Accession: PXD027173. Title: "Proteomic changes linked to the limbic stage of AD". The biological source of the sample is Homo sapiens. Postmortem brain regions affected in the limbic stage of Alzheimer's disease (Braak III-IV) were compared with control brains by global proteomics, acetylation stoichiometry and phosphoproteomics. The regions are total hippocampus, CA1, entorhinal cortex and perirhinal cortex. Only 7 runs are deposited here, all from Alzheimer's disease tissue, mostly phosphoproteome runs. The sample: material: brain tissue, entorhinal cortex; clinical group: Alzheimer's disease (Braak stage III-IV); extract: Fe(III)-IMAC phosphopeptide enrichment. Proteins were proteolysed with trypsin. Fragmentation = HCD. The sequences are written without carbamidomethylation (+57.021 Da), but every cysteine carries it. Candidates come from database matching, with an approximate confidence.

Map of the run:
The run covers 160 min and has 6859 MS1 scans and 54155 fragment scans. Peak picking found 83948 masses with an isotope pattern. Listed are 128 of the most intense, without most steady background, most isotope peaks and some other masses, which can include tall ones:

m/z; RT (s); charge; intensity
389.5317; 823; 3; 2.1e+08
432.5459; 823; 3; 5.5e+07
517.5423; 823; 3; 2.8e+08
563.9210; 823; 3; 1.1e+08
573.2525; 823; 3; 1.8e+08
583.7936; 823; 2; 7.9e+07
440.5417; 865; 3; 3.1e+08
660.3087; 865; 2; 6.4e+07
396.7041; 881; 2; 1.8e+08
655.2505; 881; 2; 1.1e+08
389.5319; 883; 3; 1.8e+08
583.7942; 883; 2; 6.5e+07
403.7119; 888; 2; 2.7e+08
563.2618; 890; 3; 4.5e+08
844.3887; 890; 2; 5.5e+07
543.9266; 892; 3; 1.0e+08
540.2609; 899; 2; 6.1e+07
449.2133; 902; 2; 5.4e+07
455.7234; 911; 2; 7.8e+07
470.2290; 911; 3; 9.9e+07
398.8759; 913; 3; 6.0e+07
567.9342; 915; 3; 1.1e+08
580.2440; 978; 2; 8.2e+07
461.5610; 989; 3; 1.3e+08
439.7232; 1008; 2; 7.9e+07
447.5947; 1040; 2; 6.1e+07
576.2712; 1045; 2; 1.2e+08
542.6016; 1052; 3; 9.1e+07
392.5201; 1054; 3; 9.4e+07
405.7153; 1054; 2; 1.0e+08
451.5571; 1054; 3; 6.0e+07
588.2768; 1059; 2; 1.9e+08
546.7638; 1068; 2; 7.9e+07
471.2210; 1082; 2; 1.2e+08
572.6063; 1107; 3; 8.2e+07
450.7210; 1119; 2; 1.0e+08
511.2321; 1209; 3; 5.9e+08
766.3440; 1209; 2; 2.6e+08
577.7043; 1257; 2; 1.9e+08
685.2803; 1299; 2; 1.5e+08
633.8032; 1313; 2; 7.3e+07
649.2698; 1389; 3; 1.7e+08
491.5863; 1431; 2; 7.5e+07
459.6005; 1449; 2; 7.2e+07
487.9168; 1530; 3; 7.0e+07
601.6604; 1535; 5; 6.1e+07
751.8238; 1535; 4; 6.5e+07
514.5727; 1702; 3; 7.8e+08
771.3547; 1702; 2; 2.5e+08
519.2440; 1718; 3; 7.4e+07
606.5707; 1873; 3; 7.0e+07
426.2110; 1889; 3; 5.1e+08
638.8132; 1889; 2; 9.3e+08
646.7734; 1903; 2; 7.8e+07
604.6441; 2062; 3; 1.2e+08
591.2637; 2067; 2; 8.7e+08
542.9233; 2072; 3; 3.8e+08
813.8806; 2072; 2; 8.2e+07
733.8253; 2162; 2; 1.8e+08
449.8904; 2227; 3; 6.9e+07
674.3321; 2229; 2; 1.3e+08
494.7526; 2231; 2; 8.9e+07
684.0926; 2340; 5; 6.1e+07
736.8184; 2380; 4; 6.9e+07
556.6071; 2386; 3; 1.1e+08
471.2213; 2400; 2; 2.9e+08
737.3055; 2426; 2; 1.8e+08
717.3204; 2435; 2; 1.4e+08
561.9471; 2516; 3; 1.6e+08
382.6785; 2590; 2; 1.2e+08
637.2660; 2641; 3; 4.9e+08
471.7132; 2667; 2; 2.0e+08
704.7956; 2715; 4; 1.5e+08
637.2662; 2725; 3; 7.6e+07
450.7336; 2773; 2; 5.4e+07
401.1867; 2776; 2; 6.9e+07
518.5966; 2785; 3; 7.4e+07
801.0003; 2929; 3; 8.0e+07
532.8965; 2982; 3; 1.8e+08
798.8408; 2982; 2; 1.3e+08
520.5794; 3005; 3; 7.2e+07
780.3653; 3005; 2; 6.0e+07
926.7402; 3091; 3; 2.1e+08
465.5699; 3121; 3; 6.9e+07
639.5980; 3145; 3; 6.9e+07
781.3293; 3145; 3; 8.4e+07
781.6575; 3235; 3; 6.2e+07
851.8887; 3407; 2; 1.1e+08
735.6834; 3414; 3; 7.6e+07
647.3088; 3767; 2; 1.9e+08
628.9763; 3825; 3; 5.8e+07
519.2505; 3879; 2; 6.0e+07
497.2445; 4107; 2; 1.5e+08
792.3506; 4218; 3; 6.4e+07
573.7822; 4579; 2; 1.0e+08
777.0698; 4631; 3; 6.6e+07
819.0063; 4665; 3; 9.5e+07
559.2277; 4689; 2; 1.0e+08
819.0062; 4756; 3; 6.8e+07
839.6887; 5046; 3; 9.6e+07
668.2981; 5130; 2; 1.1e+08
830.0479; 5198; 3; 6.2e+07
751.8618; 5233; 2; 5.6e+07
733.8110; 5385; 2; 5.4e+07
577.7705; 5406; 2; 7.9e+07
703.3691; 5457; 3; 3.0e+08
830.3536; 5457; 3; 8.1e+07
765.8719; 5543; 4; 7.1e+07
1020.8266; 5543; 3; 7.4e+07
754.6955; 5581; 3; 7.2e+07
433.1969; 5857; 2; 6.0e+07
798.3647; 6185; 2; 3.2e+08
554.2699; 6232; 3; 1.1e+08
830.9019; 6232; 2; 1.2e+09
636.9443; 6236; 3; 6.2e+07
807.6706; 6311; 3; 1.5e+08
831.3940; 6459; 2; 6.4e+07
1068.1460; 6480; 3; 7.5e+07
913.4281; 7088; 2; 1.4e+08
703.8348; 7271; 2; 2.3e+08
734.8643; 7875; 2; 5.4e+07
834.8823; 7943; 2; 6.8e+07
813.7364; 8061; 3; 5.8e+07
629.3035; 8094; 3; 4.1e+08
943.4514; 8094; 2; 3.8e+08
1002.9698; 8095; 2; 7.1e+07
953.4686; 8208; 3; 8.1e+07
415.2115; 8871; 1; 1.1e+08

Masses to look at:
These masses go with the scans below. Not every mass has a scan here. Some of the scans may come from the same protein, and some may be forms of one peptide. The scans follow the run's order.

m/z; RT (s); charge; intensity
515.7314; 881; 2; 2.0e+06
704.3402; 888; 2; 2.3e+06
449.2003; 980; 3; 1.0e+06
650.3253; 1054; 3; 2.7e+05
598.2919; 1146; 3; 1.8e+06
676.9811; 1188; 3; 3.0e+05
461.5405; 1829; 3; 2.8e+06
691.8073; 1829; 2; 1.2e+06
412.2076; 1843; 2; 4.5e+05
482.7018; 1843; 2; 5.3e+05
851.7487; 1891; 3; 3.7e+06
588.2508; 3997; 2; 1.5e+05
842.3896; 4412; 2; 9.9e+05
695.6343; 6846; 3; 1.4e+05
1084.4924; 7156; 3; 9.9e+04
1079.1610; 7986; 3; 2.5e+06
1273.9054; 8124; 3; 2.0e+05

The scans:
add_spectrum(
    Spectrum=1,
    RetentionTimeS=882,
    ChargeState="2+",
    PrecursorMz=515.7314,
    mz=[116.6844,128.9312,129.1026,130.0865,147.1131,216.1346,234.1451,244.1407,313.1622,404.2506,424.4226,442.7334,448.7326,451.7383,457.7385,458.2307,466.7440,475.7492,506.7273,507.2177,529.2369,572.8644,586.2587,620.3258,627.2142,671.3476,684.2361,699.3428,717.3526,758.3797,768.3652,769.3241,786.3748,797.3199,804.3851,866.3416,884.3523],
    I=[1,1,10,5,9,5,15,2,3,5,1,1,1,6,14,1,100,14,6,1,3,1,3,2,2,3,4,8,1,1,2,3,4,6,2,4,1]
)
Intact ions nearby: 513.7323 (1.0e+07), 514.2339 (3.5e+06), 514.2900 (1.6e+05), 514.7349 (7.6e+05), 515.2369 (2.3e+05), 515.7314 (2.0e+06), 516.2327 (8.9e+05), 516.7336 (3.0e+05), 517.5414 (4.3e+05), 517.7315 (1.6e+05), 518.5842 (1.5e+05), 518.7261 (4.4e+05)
Peak labels:
m/z 129.1026: y1-H2O
m/z 130.0865: y1-NH3
m/z 147.1131: y1
m/z 216.1346: y2-H2O
m/z 234.1451: y2
m/z 244.1407: b2
m/z 313.1622: b3-H3PO4
m/z 404.2506: y4
m/z 466.7440: precursor-H3PO4++
m/z 506.7273: precursor-H2O++
m/z 507.2177: precursor-NH3++
m/z 529.2369: b5-H3PO4
m/z 586.2587: b6-H3PO4
m/z 620.3258: y6
m/z 627.2142: b5
m/z 684.2361: b6
m/z 699.3428: b7-H3PO4
m/z 769.3241: a7
m/z 786.3748: b8-H3PO4
m/z 797.3199: b7
m/z 866.3416: b8-H2O
m/z 884.3523: b8
Likeliest peptide: RSS[Phospho]SEGLSK
Est. probability: 0.90
Source protein: Leucine zipper protein 1 (LUZP1, Q86V48)

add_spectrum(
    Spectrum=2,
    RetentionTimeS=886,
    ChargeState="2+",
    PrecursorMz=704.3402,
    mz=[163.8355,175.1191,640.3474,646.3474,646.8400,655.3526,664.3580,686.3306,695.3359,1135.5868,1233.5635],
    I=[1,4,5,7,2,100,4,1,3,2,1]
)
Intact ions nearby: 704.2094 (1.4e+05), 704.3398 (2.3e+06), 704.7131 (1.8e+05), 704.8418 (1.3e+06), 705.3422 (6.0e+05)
Peak labels:
m/z 175.1191: y1
m/z 655.3526: precursor-H3PO4++
m/z 695.3359: precursor-H2O++
m/z 1135.5868: b12-H3PO4
m/z 1233.5635: b12
Likeliest peptide: PGST[Phospho]PSRPSSAKR
Est. probability: 0.10
Other contenders: PGSTPSRPSS[Phospho]AKR (confidence 0.10); PGS[Phospho]TPSRPSSAKR (confidence 0.10); PGSTPSRPS[Phospho]SAKR (confidence 0.10)
Localization is not certain.
Source protein: Microtubule-associated protein RP/EB family member 2 (MAPRE2, Q15555), if the peptide is right

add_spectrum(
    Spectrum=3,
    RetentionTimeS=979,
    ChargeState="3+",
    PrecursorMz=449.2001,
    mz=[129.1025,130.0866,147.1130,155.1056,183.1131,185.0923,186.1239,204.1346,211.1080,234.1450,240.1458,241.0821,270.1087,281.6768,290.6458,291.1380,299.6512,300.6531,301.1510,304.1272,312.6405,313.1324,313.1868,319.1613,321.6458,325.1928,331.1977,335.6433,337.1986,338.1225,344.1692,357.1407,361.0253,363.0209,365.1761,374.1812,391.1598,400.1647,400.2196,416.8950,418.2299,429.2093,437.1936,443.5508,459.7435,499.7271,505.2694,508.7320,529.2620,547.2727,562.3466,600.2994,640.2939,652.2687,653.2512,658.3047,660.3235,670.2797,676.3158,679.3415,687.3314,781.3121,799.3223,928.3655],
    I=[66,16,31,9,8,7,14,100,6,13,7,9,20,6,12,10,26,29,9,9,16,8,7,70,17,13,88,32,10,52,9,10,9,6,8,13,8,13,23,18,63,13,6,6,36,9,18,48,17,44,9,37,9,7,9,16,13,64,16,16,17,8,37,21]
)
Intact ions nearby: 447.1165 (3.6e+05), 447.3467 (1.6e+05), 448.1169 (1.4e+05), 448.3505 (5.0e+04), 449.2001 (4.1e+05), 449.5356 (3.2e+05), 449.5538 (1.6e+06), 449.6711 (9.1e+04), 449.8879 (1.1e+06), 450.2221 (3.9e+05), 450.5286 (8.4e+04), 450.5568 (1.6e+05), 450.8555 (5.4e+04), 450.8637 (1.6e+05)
Peak labels:
m/z 129.1025: y1-H2O
m/z 130.0866: y1-NH3
m/z 147.1130: y1
m/z 186.1239: b2
m/z 204.1346: y2
m/z 301.1510: y3-H2O
m/z 319.1613: y3
m/z 335.6433: b8++
m/z 391.1598: b9-H2O++
m/z 400.1647: b9++
m/z 400.2196: y4-H2O
m/z 418.2299: y4
m/z 429.2093: b5
m/z 529.2620: y5-H2O
m/z 547.2727: y5
m/z 652.2687: b8-H2O
m/z 653.2512: b8-NH3
m/z 658.3047: y6-H2O
m/z 670.2797: b8
m/z 676.3158: y6
m/z 781.3121: b9-H2O
m/z 799.3223: b9
m/z 928.3655: b10
Likeliest peptide: KGAGDGS[Dehydrated]DEEVDGK
Est. probability: 0.80
Other contenders: KGAGDGSD[Dehydrated]EEVDGK (confidence 0.05)
Localization is not certain.
Source protein: Myosin-9 (MYH9, P35579)

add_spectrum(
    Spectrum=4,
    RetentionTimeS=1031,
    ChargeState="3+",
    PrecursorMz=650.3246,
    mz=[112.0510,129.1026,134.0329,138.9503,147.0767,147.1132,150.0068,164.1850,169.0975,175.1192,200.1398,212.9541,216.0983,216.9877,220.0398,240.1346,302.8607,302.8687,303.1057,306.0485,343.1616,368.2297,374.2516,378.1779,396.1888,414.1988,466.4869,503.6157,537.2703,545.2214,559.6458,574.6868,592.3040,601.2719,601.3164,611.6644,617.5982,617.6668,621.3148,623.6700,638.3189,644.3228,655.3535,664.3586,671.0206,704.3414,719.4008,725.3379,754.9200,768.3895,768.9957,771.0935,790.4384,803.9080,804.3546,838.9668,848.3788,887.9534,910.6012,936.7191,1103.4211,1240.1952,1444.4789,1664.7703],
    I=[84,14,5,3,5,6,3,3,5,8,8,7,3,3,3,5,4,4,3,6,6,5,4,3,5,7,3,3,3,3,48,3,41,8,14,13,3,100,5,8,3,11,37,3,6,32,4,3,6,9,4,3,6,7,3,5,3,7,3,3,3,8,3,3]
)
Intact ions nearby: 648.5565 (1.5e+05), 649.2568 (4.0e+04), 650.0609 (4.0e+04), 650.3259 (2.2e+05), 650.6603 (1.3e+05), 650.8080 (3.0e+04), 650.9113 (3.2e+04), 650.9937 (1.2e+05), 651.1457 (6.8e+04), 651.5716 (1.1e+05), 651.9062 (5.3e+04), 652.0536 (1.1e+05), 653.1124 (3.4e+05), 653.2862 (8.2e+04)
Peak labels:
m/z 147.0767: a2
m/z 169.0975: int(PA)
m/z 175.1192: y1
m/z 200.1398: int(AK)
m/z 240.1346: int(PAA)
m/z 343.1616: b4
m/z 368.2297: int(PAAK)
m/z 374.2516: y3
m/z 396.1888: b5-H2O
m/z 414.1988: b5
m/z 592.3040: y17+++
m/z 617.6668: precursor-H3PO4+++
m/z 621.3148: y18+++
m/z 644.3228: precursor-H2O+++
m/z 655.3535: y13-H3PO4++
m/z 704.3414: y13++
m/z 719.4008: y14-H3PO4++
m/z 725.3379: y6
m/z 754.9200: y15-H3PO4++
m/z 768.3895: y14++
m/z 790.4384: y16-H3PO4++
m/z 803.9080: y15++
m/z 838.9668: y17-H3PO4++
m/z 887.9534: y17++
Likeliest peptide: SSPAAKPGSTPSRPSS[Phospho]AKR
Est. probability: 0.45
Other contenders: SSPAAKPGSTPSRPS[Phospho]SAKR (confidence 0.35)
Localization is not certain.
Source protein: Microtubule-associated protein RP/EB family member 2 (MAPRE2, Q15555), if the peptide is right

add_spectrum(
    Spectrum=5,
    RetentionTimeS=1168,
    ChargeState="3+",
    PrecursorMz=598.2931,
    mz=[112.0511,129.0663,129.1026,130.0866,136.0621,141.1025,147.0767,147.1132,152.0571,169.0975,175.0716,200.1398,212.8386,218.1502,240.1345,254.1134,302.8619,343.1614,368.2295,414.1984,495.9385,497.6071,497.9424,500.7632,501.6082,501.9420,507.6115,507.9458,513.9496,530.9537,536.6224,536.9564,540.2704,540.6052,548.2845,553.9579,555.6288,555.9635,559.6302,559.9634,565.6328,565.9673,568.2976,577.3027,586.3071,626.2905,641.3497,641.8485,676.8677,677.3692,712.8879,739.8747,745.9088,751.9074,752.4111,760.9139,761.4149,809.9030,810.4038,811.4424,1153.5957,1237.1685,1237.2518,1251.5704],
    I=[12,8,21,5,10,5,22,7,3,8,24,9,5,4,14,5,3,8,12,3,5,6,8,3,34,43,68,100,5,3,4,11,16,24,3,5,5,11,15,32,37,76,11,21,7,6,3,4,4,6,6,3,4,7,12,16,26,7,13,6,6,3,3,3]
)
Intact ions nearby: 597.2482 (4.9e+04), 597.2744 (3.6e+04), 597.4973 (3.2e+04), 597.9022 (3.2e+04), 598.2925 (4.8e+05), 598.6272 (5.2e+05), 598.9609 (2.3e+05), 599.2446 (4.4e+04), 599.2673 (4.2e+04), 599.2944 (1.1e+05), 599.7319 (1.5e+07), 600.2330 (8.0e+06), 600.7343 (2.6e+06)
Peak labels:
m/z 129.1026: y1-H2O
m/z 130.0866: y1-NH3
m/z 147.0767: a2
m/z 147.1132: y1
m/z 175.0716: b2
m/z 200.1398: y2-H2O
m/z 218.1502: y2
m/z 240.1345: int(PAA)
m/z 254.1134: b3-H2O
m/z 343.1614: b4
m/z 368.2295: int(PAAK)
m/z 414.1984: b5
m/z 540.2704: y16+++
m/z 540.6052: y16+++ 13C
m/z 565.6328: precursor-H3PO4+++
m/z 577.3027: y12-H3PO4++
m/z 626.2905: y12++
m/z 641.3497: y13-H3PO4++
m/z 641.8485: y13-H3PO4++ 13C
m/z 676.8677: y14-H3PO4++
m/z 677.3692: y14-H3PO4++ 13C
m/z 760.9139: y16-H3PO4++
m/z 761.4149: y16-H3PO4++ 13C
m/z 809.9030: y16++
m/z 810.4038: y16++ 13C
m/z 811.4424: y8-H3PO4
m/z 1153.5957: y12-H3PO4
m/z 1251.5704: y12
Likeliest peptide: SSPAAKPGSTPS[Phospho]RPSSAK
Est. probability: 0.25
Other contenders: SSPAAKPGSTPSRPSS[Phospho]AK (confidence 0.20); SSPAAKPGST[Phospho]PSRPSSAK (confidence 0.15); SSPAAKPGSTPSRPS[Phospho]SAK (confidence 0.15)
Localization is not certain.
Source protein: Microtubule-associated protein RP/EB family member 2 (MAPRE2, Q15555), if the peptide is right

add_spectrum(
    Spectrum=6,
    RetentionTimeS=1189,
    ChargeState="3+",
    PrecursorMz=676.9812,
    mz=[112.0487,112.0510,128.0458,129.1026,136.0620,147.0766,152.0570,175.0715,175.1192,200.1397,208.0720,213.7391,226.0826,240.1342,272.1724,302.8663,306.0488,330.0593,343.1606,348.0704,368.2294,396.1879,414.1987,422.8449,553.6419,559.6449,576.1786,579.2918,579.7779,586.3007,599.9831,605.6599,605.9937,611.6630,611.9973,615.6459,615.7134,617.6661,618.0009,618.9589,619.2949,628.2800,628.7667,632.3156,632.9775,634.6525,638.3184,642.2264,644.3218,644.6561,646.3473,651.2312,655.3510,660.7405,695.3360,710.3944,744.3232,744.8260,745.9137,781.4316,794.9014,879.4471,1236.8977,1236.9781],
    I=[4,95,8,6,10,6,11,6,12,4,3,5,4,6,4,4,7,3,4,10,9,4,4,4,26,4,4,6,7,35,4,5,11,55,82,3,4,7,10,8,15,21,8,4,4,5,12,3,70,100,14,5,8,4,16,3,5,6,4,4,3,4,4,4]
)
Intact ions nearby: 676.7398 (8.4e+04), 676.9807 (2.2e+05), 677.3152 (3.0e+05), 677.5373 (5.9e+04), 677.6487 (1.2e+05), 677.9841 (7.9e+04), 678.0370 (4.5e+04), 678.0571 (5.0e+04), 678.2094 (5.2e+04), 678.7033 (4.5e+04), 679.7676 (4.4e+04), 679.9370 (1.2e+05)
Peak labels:
m/z 147.0766: a2
m/z 175.0715: b2
m/z 175.1192: y1
m/z 343.1606: b4
m/z 396.1879: b5-H2O
m/z 414.1987: b5
m/z 618.9589: y17+++
m/z 619.2949: y17+++ 13C
m/z 644.3218: precursor-H3PO4+++
m/z 644.6561: precursor-H3PO4+++ 13C
m/z 695.3360: y13-H3PO4++
m/z 744.3232: y13++
m/z 744.8260: y13++ 13C
m/z 794.9014: y15-H3PO4++
Likeliest peptide: SSPAAKPGS[Phospho]T[Phospho]PSRPSSAKR
Est. probability: 0.10
Other contenders: SSPAAKPGST[Phospho]PSRPSS[Phospho]AKR (confidence 0.10); SSPAAKPGST[Phospho]PSRPS[Phospho]SAKR (confidence 0.10); SSPAAKPGSTPSRPS[Phospho]S[Phospho]AKR (confidence 0.10)
Localization is not certain.
Source protein: Microtubule-associated protein RP/EB family member 2 (MAPRE2, Q15555), if the peptide is right

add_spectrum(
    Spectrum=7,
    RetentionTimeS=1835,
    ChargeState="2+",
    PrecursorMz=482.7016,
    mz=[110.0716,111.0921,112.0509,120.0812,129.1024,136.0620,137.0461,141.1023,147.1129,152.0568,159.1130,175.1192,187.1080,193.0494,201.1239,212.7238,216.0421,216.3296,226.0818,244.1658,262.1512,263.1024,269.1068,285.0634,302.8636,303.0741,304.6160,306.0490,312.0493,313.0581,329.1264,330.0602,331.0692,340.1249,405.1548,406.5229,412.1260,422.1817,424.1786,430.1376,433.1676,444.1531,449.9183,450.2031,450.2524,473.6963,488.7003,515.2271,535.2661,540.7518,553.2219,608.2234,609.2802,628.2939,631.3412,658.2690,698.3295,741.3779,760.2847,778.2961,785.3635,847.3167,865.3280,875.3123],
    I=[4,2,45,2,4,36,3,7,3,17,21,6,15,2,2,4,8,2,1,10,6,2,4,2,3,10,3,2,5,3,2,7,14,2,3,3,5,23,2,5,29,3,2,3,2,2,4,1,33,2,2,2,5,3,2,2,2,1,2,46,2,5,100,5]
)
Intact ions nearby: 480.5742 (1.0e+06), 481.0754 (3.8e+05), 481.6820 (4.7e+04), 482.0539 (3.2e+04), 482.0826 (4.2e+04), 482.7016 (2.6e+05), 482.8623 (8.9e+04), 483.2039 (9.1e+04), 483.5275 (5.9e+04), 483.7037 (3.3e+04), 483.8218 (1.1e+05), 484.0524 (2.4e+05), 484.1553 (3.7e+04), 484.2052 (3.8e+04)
Peak labels:
m/z 159.1130: a2
m/z 175.1192: y1
m/z 187.1080: b2
m/z 216.0421: immonium Y(ph)
m/z 262.1512: y2
m/z 303.0741: int(SY[Phospho]-CO)
m/z 313.0581: int(SY[Phospho]-H2O)
m/z 331.0692: int(SY[Phospho])
m/z 405.1548: y3-NH3
m/z 412.1260: b3-H2O
m/z 422.1817: y3
m/z 430.1376: b3
m/z 433.1676: y6++
m/z 444.1531: int(SY[Phospho]I)
m/z 473.6963: precursor-H2O++
m/z 535.2661: y4
m/z 760.2847: y5-H2O
m/z 778.2961: y5
m/z 847.3167: y6-H2O
m/z 865.3280: y6
Likeliest peptide: VSY[Phospho]ICSR
Est. probability: 0.99
Source protein: Glycogen synthase kinase-3 alpha (GSK3A, P49840) (or a close relative)

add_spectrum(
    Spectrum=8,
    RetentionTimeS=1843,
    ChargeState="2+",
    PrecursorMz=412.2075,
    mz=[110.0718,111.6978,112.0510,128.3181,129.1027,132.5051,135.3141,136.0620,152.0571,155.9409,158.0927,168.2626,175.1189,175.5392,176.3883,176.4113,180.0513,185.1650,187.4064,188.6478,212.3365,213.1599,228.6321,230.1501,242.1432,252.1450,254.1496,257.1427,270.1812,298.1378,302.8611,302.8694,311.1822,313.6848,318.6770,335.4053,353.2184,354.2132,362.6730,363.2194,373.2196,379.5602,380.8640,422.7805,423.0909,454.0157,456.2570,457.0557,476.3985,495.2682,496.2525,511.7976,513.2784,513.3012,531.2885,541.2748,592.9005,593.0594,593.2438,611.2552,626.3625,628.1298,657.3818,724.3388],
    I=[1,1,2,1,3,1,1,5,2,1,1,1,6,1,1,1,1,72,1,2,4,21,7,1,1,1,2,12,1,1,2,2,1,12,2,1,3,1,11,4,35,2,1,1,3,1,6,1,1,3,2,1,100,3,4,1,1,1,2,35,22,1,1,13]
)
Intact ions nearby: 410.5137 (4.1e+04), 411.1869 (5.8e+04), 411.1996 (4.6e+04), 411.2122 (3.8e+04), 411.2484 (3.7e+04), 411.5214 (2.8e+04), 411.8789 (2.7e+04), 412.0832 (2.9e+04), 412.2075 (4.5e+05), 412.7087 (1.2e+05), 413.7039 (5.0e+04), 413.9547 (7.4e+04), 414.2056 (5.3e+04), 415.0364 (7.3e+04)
Peak labels:
m/z 158.0927: y1-NH3
m/z 175.1189: y1
m/z 185.1650: a2
m/z 213.1599: b2
m/z 228.6321: y4-H3PO4++
m/z 257.1427: y5-H3PO4++
m/z 270.1812: b3
m/z 313.6848: y6-H3PO4++
m/z 353.2184: b4-H3PO4
m/z 362.6730: y6++
m/z 363.2194: precursor-H3PO4++
m/z 373.2196: y3
m/z 456.2570: y4-H3PO4
m/z 513.2784: y5-H3PO4
m/z 593.2438: y5-H2O
m/z 611.2552: y5
m/z 626.3625: y6-H3PO4
m/z 724.3388: y6
Likeliest peptide: VLGT[Phospho]PTR
Est. probability: 0.98
Source protein: Glycogen synthase kinase-3 alpha (GSK3A, P49840) (or a close relative)

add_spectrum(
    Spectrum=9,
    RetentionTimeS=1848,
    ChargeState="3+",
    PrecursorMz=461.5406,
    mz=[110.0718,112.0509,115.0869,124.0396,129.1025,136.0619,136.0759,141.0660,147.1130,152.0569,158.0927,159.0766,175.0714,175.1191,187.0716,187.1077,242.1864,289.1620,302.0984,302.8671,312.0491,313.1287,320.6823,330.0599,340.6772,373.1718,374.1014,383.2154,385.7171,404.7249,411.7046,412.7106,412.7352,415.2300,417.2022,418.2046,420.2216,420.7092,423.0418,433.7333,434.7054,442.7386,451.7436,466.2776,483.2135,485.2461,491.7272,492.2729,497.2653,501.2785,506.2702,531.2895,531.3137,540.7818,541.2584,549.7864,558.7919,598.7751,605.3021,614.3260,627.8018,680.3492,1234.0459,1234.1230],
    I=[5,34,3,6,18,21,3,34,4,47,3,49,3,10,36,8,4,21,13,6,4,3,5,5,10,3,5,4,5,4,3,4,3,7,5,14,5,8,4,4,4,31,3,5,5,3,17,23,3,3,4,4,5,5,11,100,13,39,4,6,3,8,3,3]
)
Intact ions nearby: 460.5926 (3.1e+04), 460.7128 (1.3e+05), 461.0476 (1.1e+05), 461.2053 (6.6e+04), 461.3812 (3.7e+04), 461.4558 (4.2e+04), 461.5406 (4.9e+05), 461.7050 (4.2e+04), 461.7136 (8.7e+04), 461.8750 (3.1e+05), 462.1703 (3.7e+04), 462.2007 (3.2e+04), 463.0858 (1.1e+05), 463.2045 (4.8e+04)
Peak labels:
m/z 158.0927: y1-NH3
m/z 159.0766: a2
m/z 175.1191: y1
m/z 187.0716: b2
m/z 289.1620: y3
m/z 302.0984: b3
m/z 385.7171: y7-H3PO4++
m/z 418.2046: y4
m/z 434.7054: y7++
m/z 442.7386: y8-H3PO4++
m/z 483.2135: b8++
m/z 485.2461: int(DVNR)
m/z 491.7272: y8++
m/z 492.2729: y9-H3PO4++
m/z 531.2895: y5
m/z 541.2584: y9++
m/z 549.7864: y10-H3PO4++
m/z 598.7751: y10++
m/z 614.3260: y6-H3PO4
Likeliest peptide: GEDVNRT[Phospho]LEGGR
Est. probability: 0.99
Source protein: Myotrophin (MTPN, P58546)

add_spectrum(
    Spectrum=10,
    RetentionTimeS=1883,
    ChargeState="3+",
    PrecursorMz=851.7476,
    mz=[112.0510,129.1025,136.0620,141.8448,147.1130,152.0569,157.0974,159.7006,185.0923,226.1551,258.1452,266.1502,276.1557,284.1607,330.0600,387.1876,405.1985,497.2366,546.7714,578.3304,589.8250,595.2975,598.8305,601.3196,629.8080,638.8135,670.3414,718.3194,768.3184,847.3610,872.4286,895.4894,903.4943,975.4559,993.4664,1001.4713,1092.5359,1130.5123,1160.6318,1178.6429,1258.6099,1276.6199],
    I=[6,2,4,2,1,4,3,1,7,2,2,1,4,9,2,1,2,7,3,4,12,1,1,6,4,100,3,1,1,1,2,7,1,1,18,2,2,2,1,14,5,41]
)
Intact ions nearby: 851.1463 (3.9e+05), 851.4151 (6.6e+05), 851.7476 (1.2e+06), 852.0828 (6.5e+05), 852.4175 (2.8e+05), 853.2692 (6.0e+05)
Peak labels: nothing assigned
Likeliest peptide: not identified

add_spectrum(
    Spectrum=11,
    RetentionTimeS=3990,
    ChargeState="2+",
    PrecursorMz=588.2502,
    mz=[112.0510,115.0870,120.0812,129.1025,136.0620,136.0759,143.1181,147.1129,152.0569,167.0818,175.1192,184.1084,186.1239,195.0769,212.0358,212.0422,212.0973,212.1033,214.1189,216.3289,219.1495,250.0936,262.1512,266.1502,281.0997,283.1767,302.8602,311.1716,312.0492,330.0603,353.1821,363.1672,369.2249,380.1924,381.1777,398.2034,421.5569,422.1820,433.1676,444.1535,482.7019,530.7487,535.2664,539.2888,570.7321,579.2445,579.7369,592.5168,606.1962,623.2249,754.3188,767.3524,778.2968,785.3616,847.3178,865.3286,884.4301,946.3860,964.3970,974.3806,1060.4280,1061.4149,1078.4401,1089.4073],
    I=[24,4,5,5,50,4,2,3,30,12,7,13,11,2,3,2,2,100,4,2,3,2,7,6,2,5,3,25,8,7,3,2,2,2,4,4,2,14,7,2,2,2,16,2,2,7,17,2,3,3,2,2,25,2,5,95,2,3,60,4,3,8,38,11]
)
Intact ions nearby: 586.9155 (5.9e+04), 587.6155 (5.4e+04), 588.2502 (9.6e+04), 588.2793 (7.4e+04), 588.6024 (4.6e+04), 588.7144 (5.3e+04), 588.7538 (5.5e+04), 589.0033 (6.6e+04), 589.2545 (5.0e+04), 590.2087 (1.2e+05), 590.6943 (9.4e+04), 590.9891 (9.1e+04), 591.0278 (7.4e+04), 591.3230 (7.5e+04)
Against scan 7, this peptide measures about 211.10 Da heavier. Recurring here: scan 7's y1, y2, y3, y4, y5, y6 and y6++. Shifted by that mass: scan 7's b2 to 398.2034 (b4 here).
Peak labels:
m/z 136.0759: immonium Y
m/z 175.1192: y1
m/z 184.1084: a2
m/z 186.1239: int(NV-CO)
m/z 195.0769: b2-NH3
m/z 212.1033: b2
m/z 214.1189: int(NV)
m/z 262.1512: y2
m/z 283.1767: a3
m/z 311.1716: b3
m/z 380.1924: b4-H2O
m/z 381.1777: b4-NH3
m/z 398.2034: b4
m/z 422.1820: y3
m/z 433.1676: y6++
m/z 444.1535: int(SY[Phospho]I)
m/z 482.7019: y7++
m/z 535.2664: y4
m/z 579.2445: precursor-H2O++
m/z 579.7369: precursor-NH3++
m/z 623.2249: b5-H2O
m/z 754.3188: b6
m/z 778.2968: y5
m/z 847.3178: y6-H2O
m/z 865.3286: y6
m/z 946.3860: y7-H2O
m/z 964.3970: y7
m/z 1060.4280: y8-H2O
m/z 1061.4149: y8-NH3
m/z 1078.4401: y8
Likeliest peptide: PNVSY[Phospho]ICSR
Est. probability: 0.99
Source protein: Glycogen synthase kinase-3 alpha (GSK3A, P49840) (or a close relative)

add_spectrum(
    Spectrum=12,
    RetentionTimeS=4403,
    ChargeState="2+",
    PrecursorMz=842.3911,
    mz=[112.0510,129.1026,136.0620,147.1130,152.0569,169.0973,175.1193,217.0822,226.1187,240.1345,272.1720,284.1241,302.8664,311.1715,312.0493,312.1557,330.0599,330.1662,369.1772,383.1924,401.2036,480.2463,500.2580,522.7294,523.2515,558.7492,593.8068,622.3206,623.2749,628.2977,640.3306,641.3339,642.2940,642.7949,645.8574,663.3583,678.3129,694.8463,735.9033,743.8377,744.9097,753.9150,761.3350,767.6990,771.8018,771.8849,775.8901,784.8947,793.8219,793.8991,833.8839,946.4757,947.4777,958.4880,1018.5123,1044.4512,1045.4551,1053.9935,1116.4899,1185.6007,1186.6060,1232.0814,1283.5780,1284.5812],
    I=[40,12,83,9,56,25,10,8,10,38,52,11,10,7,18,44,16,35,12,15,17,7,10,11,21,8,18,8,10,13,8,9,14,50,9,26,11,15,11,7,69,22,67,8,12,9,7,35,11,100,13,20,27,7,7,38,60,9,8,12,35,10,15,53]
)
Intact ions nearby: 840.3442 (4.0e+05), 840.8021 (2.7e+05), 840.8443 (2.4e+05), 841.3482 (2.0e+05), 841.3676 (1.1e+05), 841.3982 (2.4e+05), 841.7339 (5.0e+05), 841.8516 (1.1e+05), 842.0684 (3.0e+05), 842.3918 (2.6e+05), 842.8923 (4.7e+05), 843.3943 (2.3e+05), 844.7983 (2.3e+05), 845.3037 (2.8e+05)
Peak labels:
m/z 175.1193: y1
m/z 217.0822: b2
m/z 226.1187: int(GPA)
m/z 240.1345: int(APA)
m/z 272.1720: y2
m/z 284.1241: int(PAD)
m/z 311.1715: int(APAA)
m/z 312.1557: b3-H2O
m/z 330.1662: b3
m/z 383.1924: b4-H2O
m/z 401.2036: b4
m/z 480.2463: b5-H2O
m/z 522.7294: y10++
m/z 523.2515: int(PAAPAD)
m/z 622.3206: b7-H2O
m/z 640.3306: b7
m/z 642.2940: y13++
m/z 663.3583: y7-H3PO4
m/z 761.3350: y7
m/z 833.8839: precursor-NH3++
m/z 946.4757: y10-H3PO4
m/z 1044.4512: y10
m/z 1185.6007: y13-H3PO4
m/z 1283.5780: y13
Likeliest peptide: ESLAPAAPADPGPAS[Phospho]PR
Est. probability: 0.90
Source protein: N-terminal EF-hand calcium-binding protein 2 (NECAB2, Q7Z6G3)

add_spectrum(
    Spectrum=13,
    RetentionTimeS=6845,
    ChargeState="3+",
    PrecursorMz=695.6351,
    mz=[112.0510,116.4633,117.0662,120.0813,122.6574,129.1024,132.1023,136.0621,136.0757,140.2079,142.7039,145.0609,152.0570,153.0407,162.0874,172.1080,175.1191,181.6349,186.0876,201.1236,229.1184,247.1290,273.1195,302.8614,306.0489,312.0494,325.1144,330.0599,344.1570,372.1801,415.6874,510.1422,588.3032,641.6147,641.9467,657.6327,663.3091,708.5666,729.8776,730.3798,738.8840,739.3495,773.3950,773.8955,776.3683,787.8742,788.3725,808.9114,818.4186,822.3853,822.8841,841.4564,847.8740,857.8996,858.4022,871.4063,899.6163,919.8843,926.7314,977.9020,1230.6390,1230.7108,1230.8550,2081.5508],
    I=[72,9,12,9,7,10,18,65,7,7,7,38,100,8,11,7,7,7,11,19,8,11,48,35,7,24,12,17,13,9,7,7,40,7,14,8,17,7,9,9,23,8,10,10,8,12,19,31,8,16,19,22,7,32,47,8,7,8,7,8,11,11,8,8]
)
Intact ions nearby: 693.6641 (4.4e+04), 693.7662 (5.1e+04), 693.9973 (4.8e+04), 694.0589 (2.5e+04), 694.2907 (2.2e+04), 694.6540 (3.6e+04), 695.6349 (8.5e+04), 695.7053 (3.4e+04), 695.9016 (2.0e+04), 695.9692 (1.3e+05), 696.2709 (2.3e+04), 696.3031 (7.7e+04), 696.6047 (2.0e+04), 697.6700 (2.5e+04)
Peak labels:
m/z 117.0662: a2
m/z 120.0813: immonium F
m/z 132.1023: y1
m/z 145.0609: b2
m/z 229.1184: y2-H2O
m/z 247.1290: y2
m/z 273.1195: b3
m/z 344.1570: b4
m/z 588.3032: y5
m/z 738.8840: y13-H3PO4++
m/z 739.3495: y12++
m/z 787.8742: y13++
m/z 788.3725: y13++ 13C
m/z 822.3853: y14-H3PO4++
m/z 822.8841: y14-H3PO4++ 13C
m/z 841.4564: y7
m/z 857.8996: y15-H3PO4++
m/z 858.4022: y15-H3PO4++ 13C
m/z 919.8843: b16++
Likeliest peptide: SGQAS[Phospho]PSRPES[Phospho]PRPPFDL
Est. probability: 0.85
Other contenders: SGQAS[Phospho]PS[Phospho]RPESPRPPFDL (confidence 0.10)
Localization is not certain.
Source protein: Dynamin-1 (DNM1, Q05193)

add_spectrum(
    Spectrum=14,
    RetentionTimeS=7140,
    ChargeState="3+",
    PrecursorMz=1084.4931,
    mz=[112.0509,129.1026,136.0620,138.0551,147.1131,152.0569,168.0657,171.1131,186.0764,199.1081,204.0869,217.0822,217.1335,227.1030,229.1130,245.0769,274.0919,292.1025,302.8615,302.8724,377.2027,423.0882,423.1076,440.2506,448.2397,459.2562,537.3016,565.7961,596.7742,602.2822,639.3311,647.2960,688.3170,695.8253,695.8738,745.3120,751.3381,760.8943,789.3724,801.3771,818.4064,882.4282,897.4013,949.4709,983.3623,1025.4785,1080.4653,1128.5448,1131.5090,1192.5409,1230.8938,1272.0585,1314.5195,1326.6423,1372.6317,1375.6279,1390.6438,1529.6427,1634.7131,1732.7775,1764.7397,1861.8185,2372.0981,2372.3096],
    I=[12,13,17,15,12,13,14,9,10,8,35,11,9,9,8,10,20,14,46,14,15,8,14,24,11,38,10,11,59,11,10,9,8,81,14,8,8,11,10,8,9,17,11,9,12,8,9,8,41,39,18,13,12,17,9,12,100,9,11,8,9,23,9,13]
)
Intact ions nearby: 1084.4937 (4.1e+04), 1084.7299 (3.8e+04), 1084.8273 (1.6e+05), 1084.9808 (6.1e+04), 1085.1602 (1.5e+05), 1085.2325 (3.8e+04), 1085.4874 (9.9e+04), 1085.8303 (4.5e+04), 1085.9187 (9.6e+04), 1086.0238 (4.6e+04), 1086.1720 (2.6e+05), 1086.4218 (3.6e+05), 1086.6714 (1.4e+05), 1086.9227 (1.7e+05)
Peak labels:
m/z 129.1026: y1-H2O
m/z 147.1131: y1
m/z 171.1131: int(PT-CO)
m/z 199.1081: int(PT)
m/z 217.0822: int(ED-CO)
m/z 227.1030: int(EP)
m/z 245.0769: int(ED)
m/z 377.2027: y3
m/z 440.2506: b4-H3PO4
m/z 448.2397: y4
m/z 537.3016: b5-H3PO4
m/z 565.7961: b11-H3PO4++
m/z 596.7742: y10++
m/z 602.2822: int(PFLED)
m/z 639.3311: b12-H3PO4++
m/z 647.2960: y11++
m/z 688.3170: b12++
m/z 695.8253: y12++
m/z 695.8738: b13-H3PO4++
m/z 745.3120: int(PEM[Oxidation]EEL)
m/z 751.3381: y13-H2O++
m/z 882.4282: b16-H3PO4++
m/z 1128.5448: y10-CH4SO
m/z 1131.5090: b10
m/z 1192.5409: y10
m/z 1326.6423: y12-CH4SO
m/z 1372.6317: y12-H2O
m/z 1375.6279: b12
m/z 1390.6438: y12
m/z 1634.7131: y14
m/z 1732.7775: b15
m/z 1861.8185: b16
Likeliest peptide: KLES[Phospho]PPPSTNPFLEDEPTPEM[Oxidation]EELATEK
Est. probability: 0.90
Other contenders: KLESPPPS[Phospho]TNPFLEDEPTPEM[Oxidation]EELATEK (confidence 0.05)
Localization is not certain.
Source protein: Vacuolar protein sorting-associated protein 53 homolog (VPS53, Q5VIR6)

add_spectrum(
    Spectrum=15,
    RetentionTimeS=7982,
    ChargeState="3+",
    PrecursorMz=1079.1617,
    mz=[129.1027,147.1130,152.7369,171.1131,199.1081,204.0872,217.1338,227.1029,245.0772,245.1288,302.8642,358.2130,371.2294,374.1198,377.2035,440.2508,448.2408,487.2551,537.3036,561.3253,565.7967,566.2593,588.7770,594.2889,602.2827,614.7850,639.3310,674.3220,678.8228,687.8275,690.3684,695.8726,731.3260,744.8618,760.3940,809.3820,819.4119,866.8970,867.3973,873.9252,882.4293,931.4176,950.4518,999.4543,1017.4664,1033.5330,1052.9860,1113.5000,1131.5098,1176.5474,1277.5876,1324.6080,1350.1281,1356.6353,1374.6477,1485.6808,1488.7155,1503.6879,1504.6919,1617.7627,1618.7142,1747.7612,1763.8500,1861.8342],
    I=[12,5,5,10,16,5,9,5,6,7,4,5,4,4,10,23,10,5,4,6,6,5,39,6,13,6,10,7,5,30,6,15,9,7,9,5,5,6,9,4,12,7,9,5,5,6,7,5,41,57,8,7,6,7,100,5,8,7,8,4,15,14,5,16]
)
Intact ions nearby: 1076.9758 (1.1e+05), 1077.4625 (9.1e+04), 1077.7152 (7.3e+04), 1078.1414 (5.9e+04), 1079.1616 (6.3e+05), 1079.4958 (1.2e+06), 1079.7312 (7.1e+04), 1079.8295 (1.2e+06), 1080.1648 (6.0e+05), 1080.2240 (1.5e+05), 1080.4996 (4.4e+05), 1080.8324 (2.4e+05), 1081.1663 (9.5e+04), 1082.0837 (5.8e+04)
Relative to scan 14, the neutral mass is about 15.99 Da lighter. The peaks in common include scan 14's b10, b16, y1, y3 and y4. Moved by the same mass, divided by the ion's charge: that scan's y10 to 1176.5474, y10++ to 588.7770, y12 to 1374.6477, y12++ to 687.8275, y14 to 1618.7142.
Peak labels:
m/z 129.1027: y1-H2O
m/z 147.1130: y1
m/z 171.1131: int(PT-CO)
m/z 199.1081: int(PT)
m/z 217.1338: int(PF-CO)
m/z 227.1029: int(EP)
m/z 245.0772: int(ED)
m/z 245.1288: int(PF)
m/z 358.2130: int(PFL)
m/z 371.2294: b3
m/z 374.1198: int(EDE)
m/z 377.2035: y3
m/z 440.2508: b4-H3PO4
m/z 448.2408: y4
m/z 487.2551: int(PFLE)
m/z 537.3036: b5-H3PO4
m/z 561.3253: y5
m/z 565.7967: b11-H3PO4++
m/z 566.2593: b10++
m/z 588.7770: y10++
m/z 594.2889: int(PPPSTN)
m/z 602.2827: int(PFLED)
m/z 614.7850: b11++
m/z 639.3310: b12-H3PO4++
m/z 678.8228: y12-H2O++
m/z 687.8275: y12++
m/z 690.3684: y6
m/z 695.8726: b13-H3PO4++
m/z 731.3260: int(PFLEDE)
m/z 744.8618: b13++
m/z 760.3940: b14-H3PO4++
m/z 809.3820: b14++
m/z 819.4119: y7
m/z 866.8970: b15++
m/z 867.3973: b15++ 13C
m/z 882.4293: b16-H3PO4++
m/z 931.4176: b16++
m/z 950.4518: y8
m/z 999.4543: b9-H2O
m/z 1017.4664: b9
m/z 1033.5330: b10-H3PO4
m/z 1052.9860: y18++
m/z 1113.5000: b10-H2O
m/z 1131.5098: b10
m/z 1176.5474: y10
m/z 1277.5876: y11
m/z 1356.6353: y12-H2O
m/z 1374.6477: y12
m/z 1485.6808: y13-H2O
m/z 1488.7155: b13
m/z 1503.6879: y13
m/z 1504.6919: y13 13C
m/z 1617.7627: b14
m/z 1618.7142: y14
m/z 1747.7612: y15
m/z 1763.8500: b16-H3PO4
m/z 1861.8342: b16
Likeliest peptide: KLES[Phospho]PPPSTNPFLEDEPTPEMEELATEK
Est. probability: 0.95
Source protein: Vacuolar protein sorting-associated protein 53 homolog (VPS53, Q5VIR6)

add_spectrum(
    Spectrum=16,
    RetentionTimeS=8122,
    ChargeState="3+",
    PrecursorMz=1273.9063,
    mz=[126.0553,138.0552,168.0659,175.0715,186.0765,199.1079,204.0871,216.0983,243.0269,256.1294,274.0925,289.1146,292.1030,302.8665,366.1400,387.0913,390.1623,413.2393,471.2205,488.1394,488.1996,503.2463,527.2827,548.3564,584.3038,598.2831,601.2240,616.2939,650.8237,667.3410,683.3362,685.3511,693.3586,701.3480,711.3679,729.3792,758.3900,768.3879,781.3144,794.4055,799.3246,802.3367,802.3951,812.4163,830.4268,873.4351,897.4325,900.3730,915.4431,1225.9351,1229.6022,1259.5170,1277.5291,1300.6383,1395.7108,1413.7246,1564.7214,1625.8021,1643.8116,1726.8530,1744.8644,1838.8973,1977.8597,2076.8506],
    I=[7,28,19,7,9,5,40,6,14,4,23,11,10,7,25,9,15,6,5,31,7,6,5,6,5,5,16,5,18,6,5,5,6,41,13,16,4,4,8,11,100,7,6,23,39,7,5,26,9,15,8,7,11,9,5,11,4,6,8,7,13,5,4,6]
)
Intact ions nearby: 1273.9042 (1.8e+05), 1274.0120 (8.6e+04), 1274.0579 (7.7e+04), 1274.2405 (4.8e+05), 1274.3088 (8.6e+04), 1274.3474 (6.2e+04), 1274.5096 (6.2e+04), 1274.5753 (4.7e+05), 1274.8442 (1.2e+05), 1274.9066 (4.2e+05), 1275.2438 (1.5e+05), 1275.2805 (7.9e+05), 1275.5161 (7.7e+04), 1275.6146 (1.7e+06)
Peak labels:
m/z 175.0715: y2-H3PO4
m/z 199.1079: int(TP)
m/z 216.0983: int(SQ)
m/z 256.1294: b3
m/z 289.1146: y3-H3PO4
m/z 387.0913: y3
m/z 390.1623: y4-H3PO4
m/z 413.2393: int(TLTP)
m/z 471.2205: int(PSSQA)
m/z 488.1394: y4
m/z 488.1996: int(PTSSD)
m/z 503.2463: y5-H3PO4
m/z 527.2827: int(PTLTN)
m/z 584.3038: int(PSSQAL)
m/z 598.2831: b7-H2O
m/z 601.2240: y5
m/z 616.2939: b7
m/z 701.3480: y7-H3PO4
m/z 711.3679: b8-H2O
m/z 729.3792: b8
m/z 781.3144: y7-H2O
m/z 799.3246: y7
m/z 802.3951: y8-H3PO4
m/z 812.4163: b9-H2O
m/z 830.4268: b9
m/z 873.4351: y9-H3PO4
m/z 900.3730: y8
m/z 1229.6022: b13
m/z 1300.6383: b14
m/z 1395.7108: b15-H2O
m/z 1413.7246: b15
m/z 1625.8021: b17-H2O
m/z 1643.8116: b17
m/z 1726.8530: b18-H2O
m/z 1744.8644: b18
m/z 1977.8597: y19-H3PO4
Likeliest peptide: SPAGTTTLTPSSQALTETPTSSDWQSTDATPTLTNS[Phospho]S
Est. probability: 0.70
Other contenders: SPAGTTTLTPSSQALTETPTSSDWQSTDATPTLTNSS[Phospho] (confidence 0.20)
Localization is not certain.
Source protein: Glycogen synthase kinase-3 alpha (GSK3A, P49840)

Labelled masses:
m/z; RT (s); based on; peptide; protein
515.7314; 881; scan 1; RSS[Phospho]SEGLSK; LUZP1
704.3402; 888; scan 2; PGST[Phospho]PSRPSSAKR (only a guess); MAPRE2, if the peptide is right
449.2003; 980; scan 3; KGAGDGS[Dehydrated]DEEVDGK (site uncertain); MYH9
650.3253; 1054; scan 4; SSPAAKPGSTPSRPSS[Phospho]AKR (only a guess); MAPRE2, if the peptide is right
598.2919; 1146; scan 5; SSPAAKPGSTPS[Phospho]RPSSAK (only a guess); MAPRE2, if the peptide is right
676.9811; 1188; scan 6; SSPAAKPGS[Phospho]T[Phospho]PSRPSSAKR (only a guess); MAPRE2, if the peptide is right
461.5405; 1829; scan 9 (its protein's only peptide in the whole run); GEDVNRT[Phospho]LEGGR; MTPN (rests on one peptide)
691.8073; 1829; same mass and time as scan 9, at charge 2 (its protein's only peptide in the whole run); GEDVNRT[Phospho]LEGGR; MTPN (rests on one peptide)
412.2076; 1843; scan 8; VLGT[Phospho]PTR; GSK3A (or a close relative)
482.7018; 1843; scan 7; VSY[Phospho]ICSR; GSK3A (or a close relative)
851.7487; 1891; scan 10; unknown; -
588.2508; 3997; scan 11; PNVSY[Phospho]ICSR; GSK3A (or a close relative)
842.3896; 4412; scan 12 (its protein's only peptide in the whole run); ESLAPAAPADPGPAS[Phospho]PR; NECAB2 (rests on one peptide)
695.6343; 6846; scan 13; SGQAS[Phospho]PSRPES[Phospho]PRPPFDL (site uncertain); DNM1
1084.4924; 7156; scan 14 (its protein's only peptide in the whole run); KLES[Phospho]PPPSTNPFLEDEPTPEM[Oxidation]EELATEK (site uncertain); VPS53 (rests on one peptide)
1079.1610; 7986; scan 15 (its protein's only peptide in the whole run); KLES[Phospho]PPPSTNPFLEDEPTPEMEELATEK; VPS53 (rests on one peptide)
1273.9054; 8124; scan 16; SPAGTTTLTPSSQALTETPTSSDWQSTDATPTLTNS[Phospho]S (site uncertain); GSK3A

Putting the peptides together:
- Scans 7, 8, 11 and 16: 4 peptides of Glycogen synthase kinase-3 alpha (GSK3A, P49840). These scans cover residues 275-283, 335-341 and 447-483 of its 483 residues. 3 of the peptides could also come from a close relative.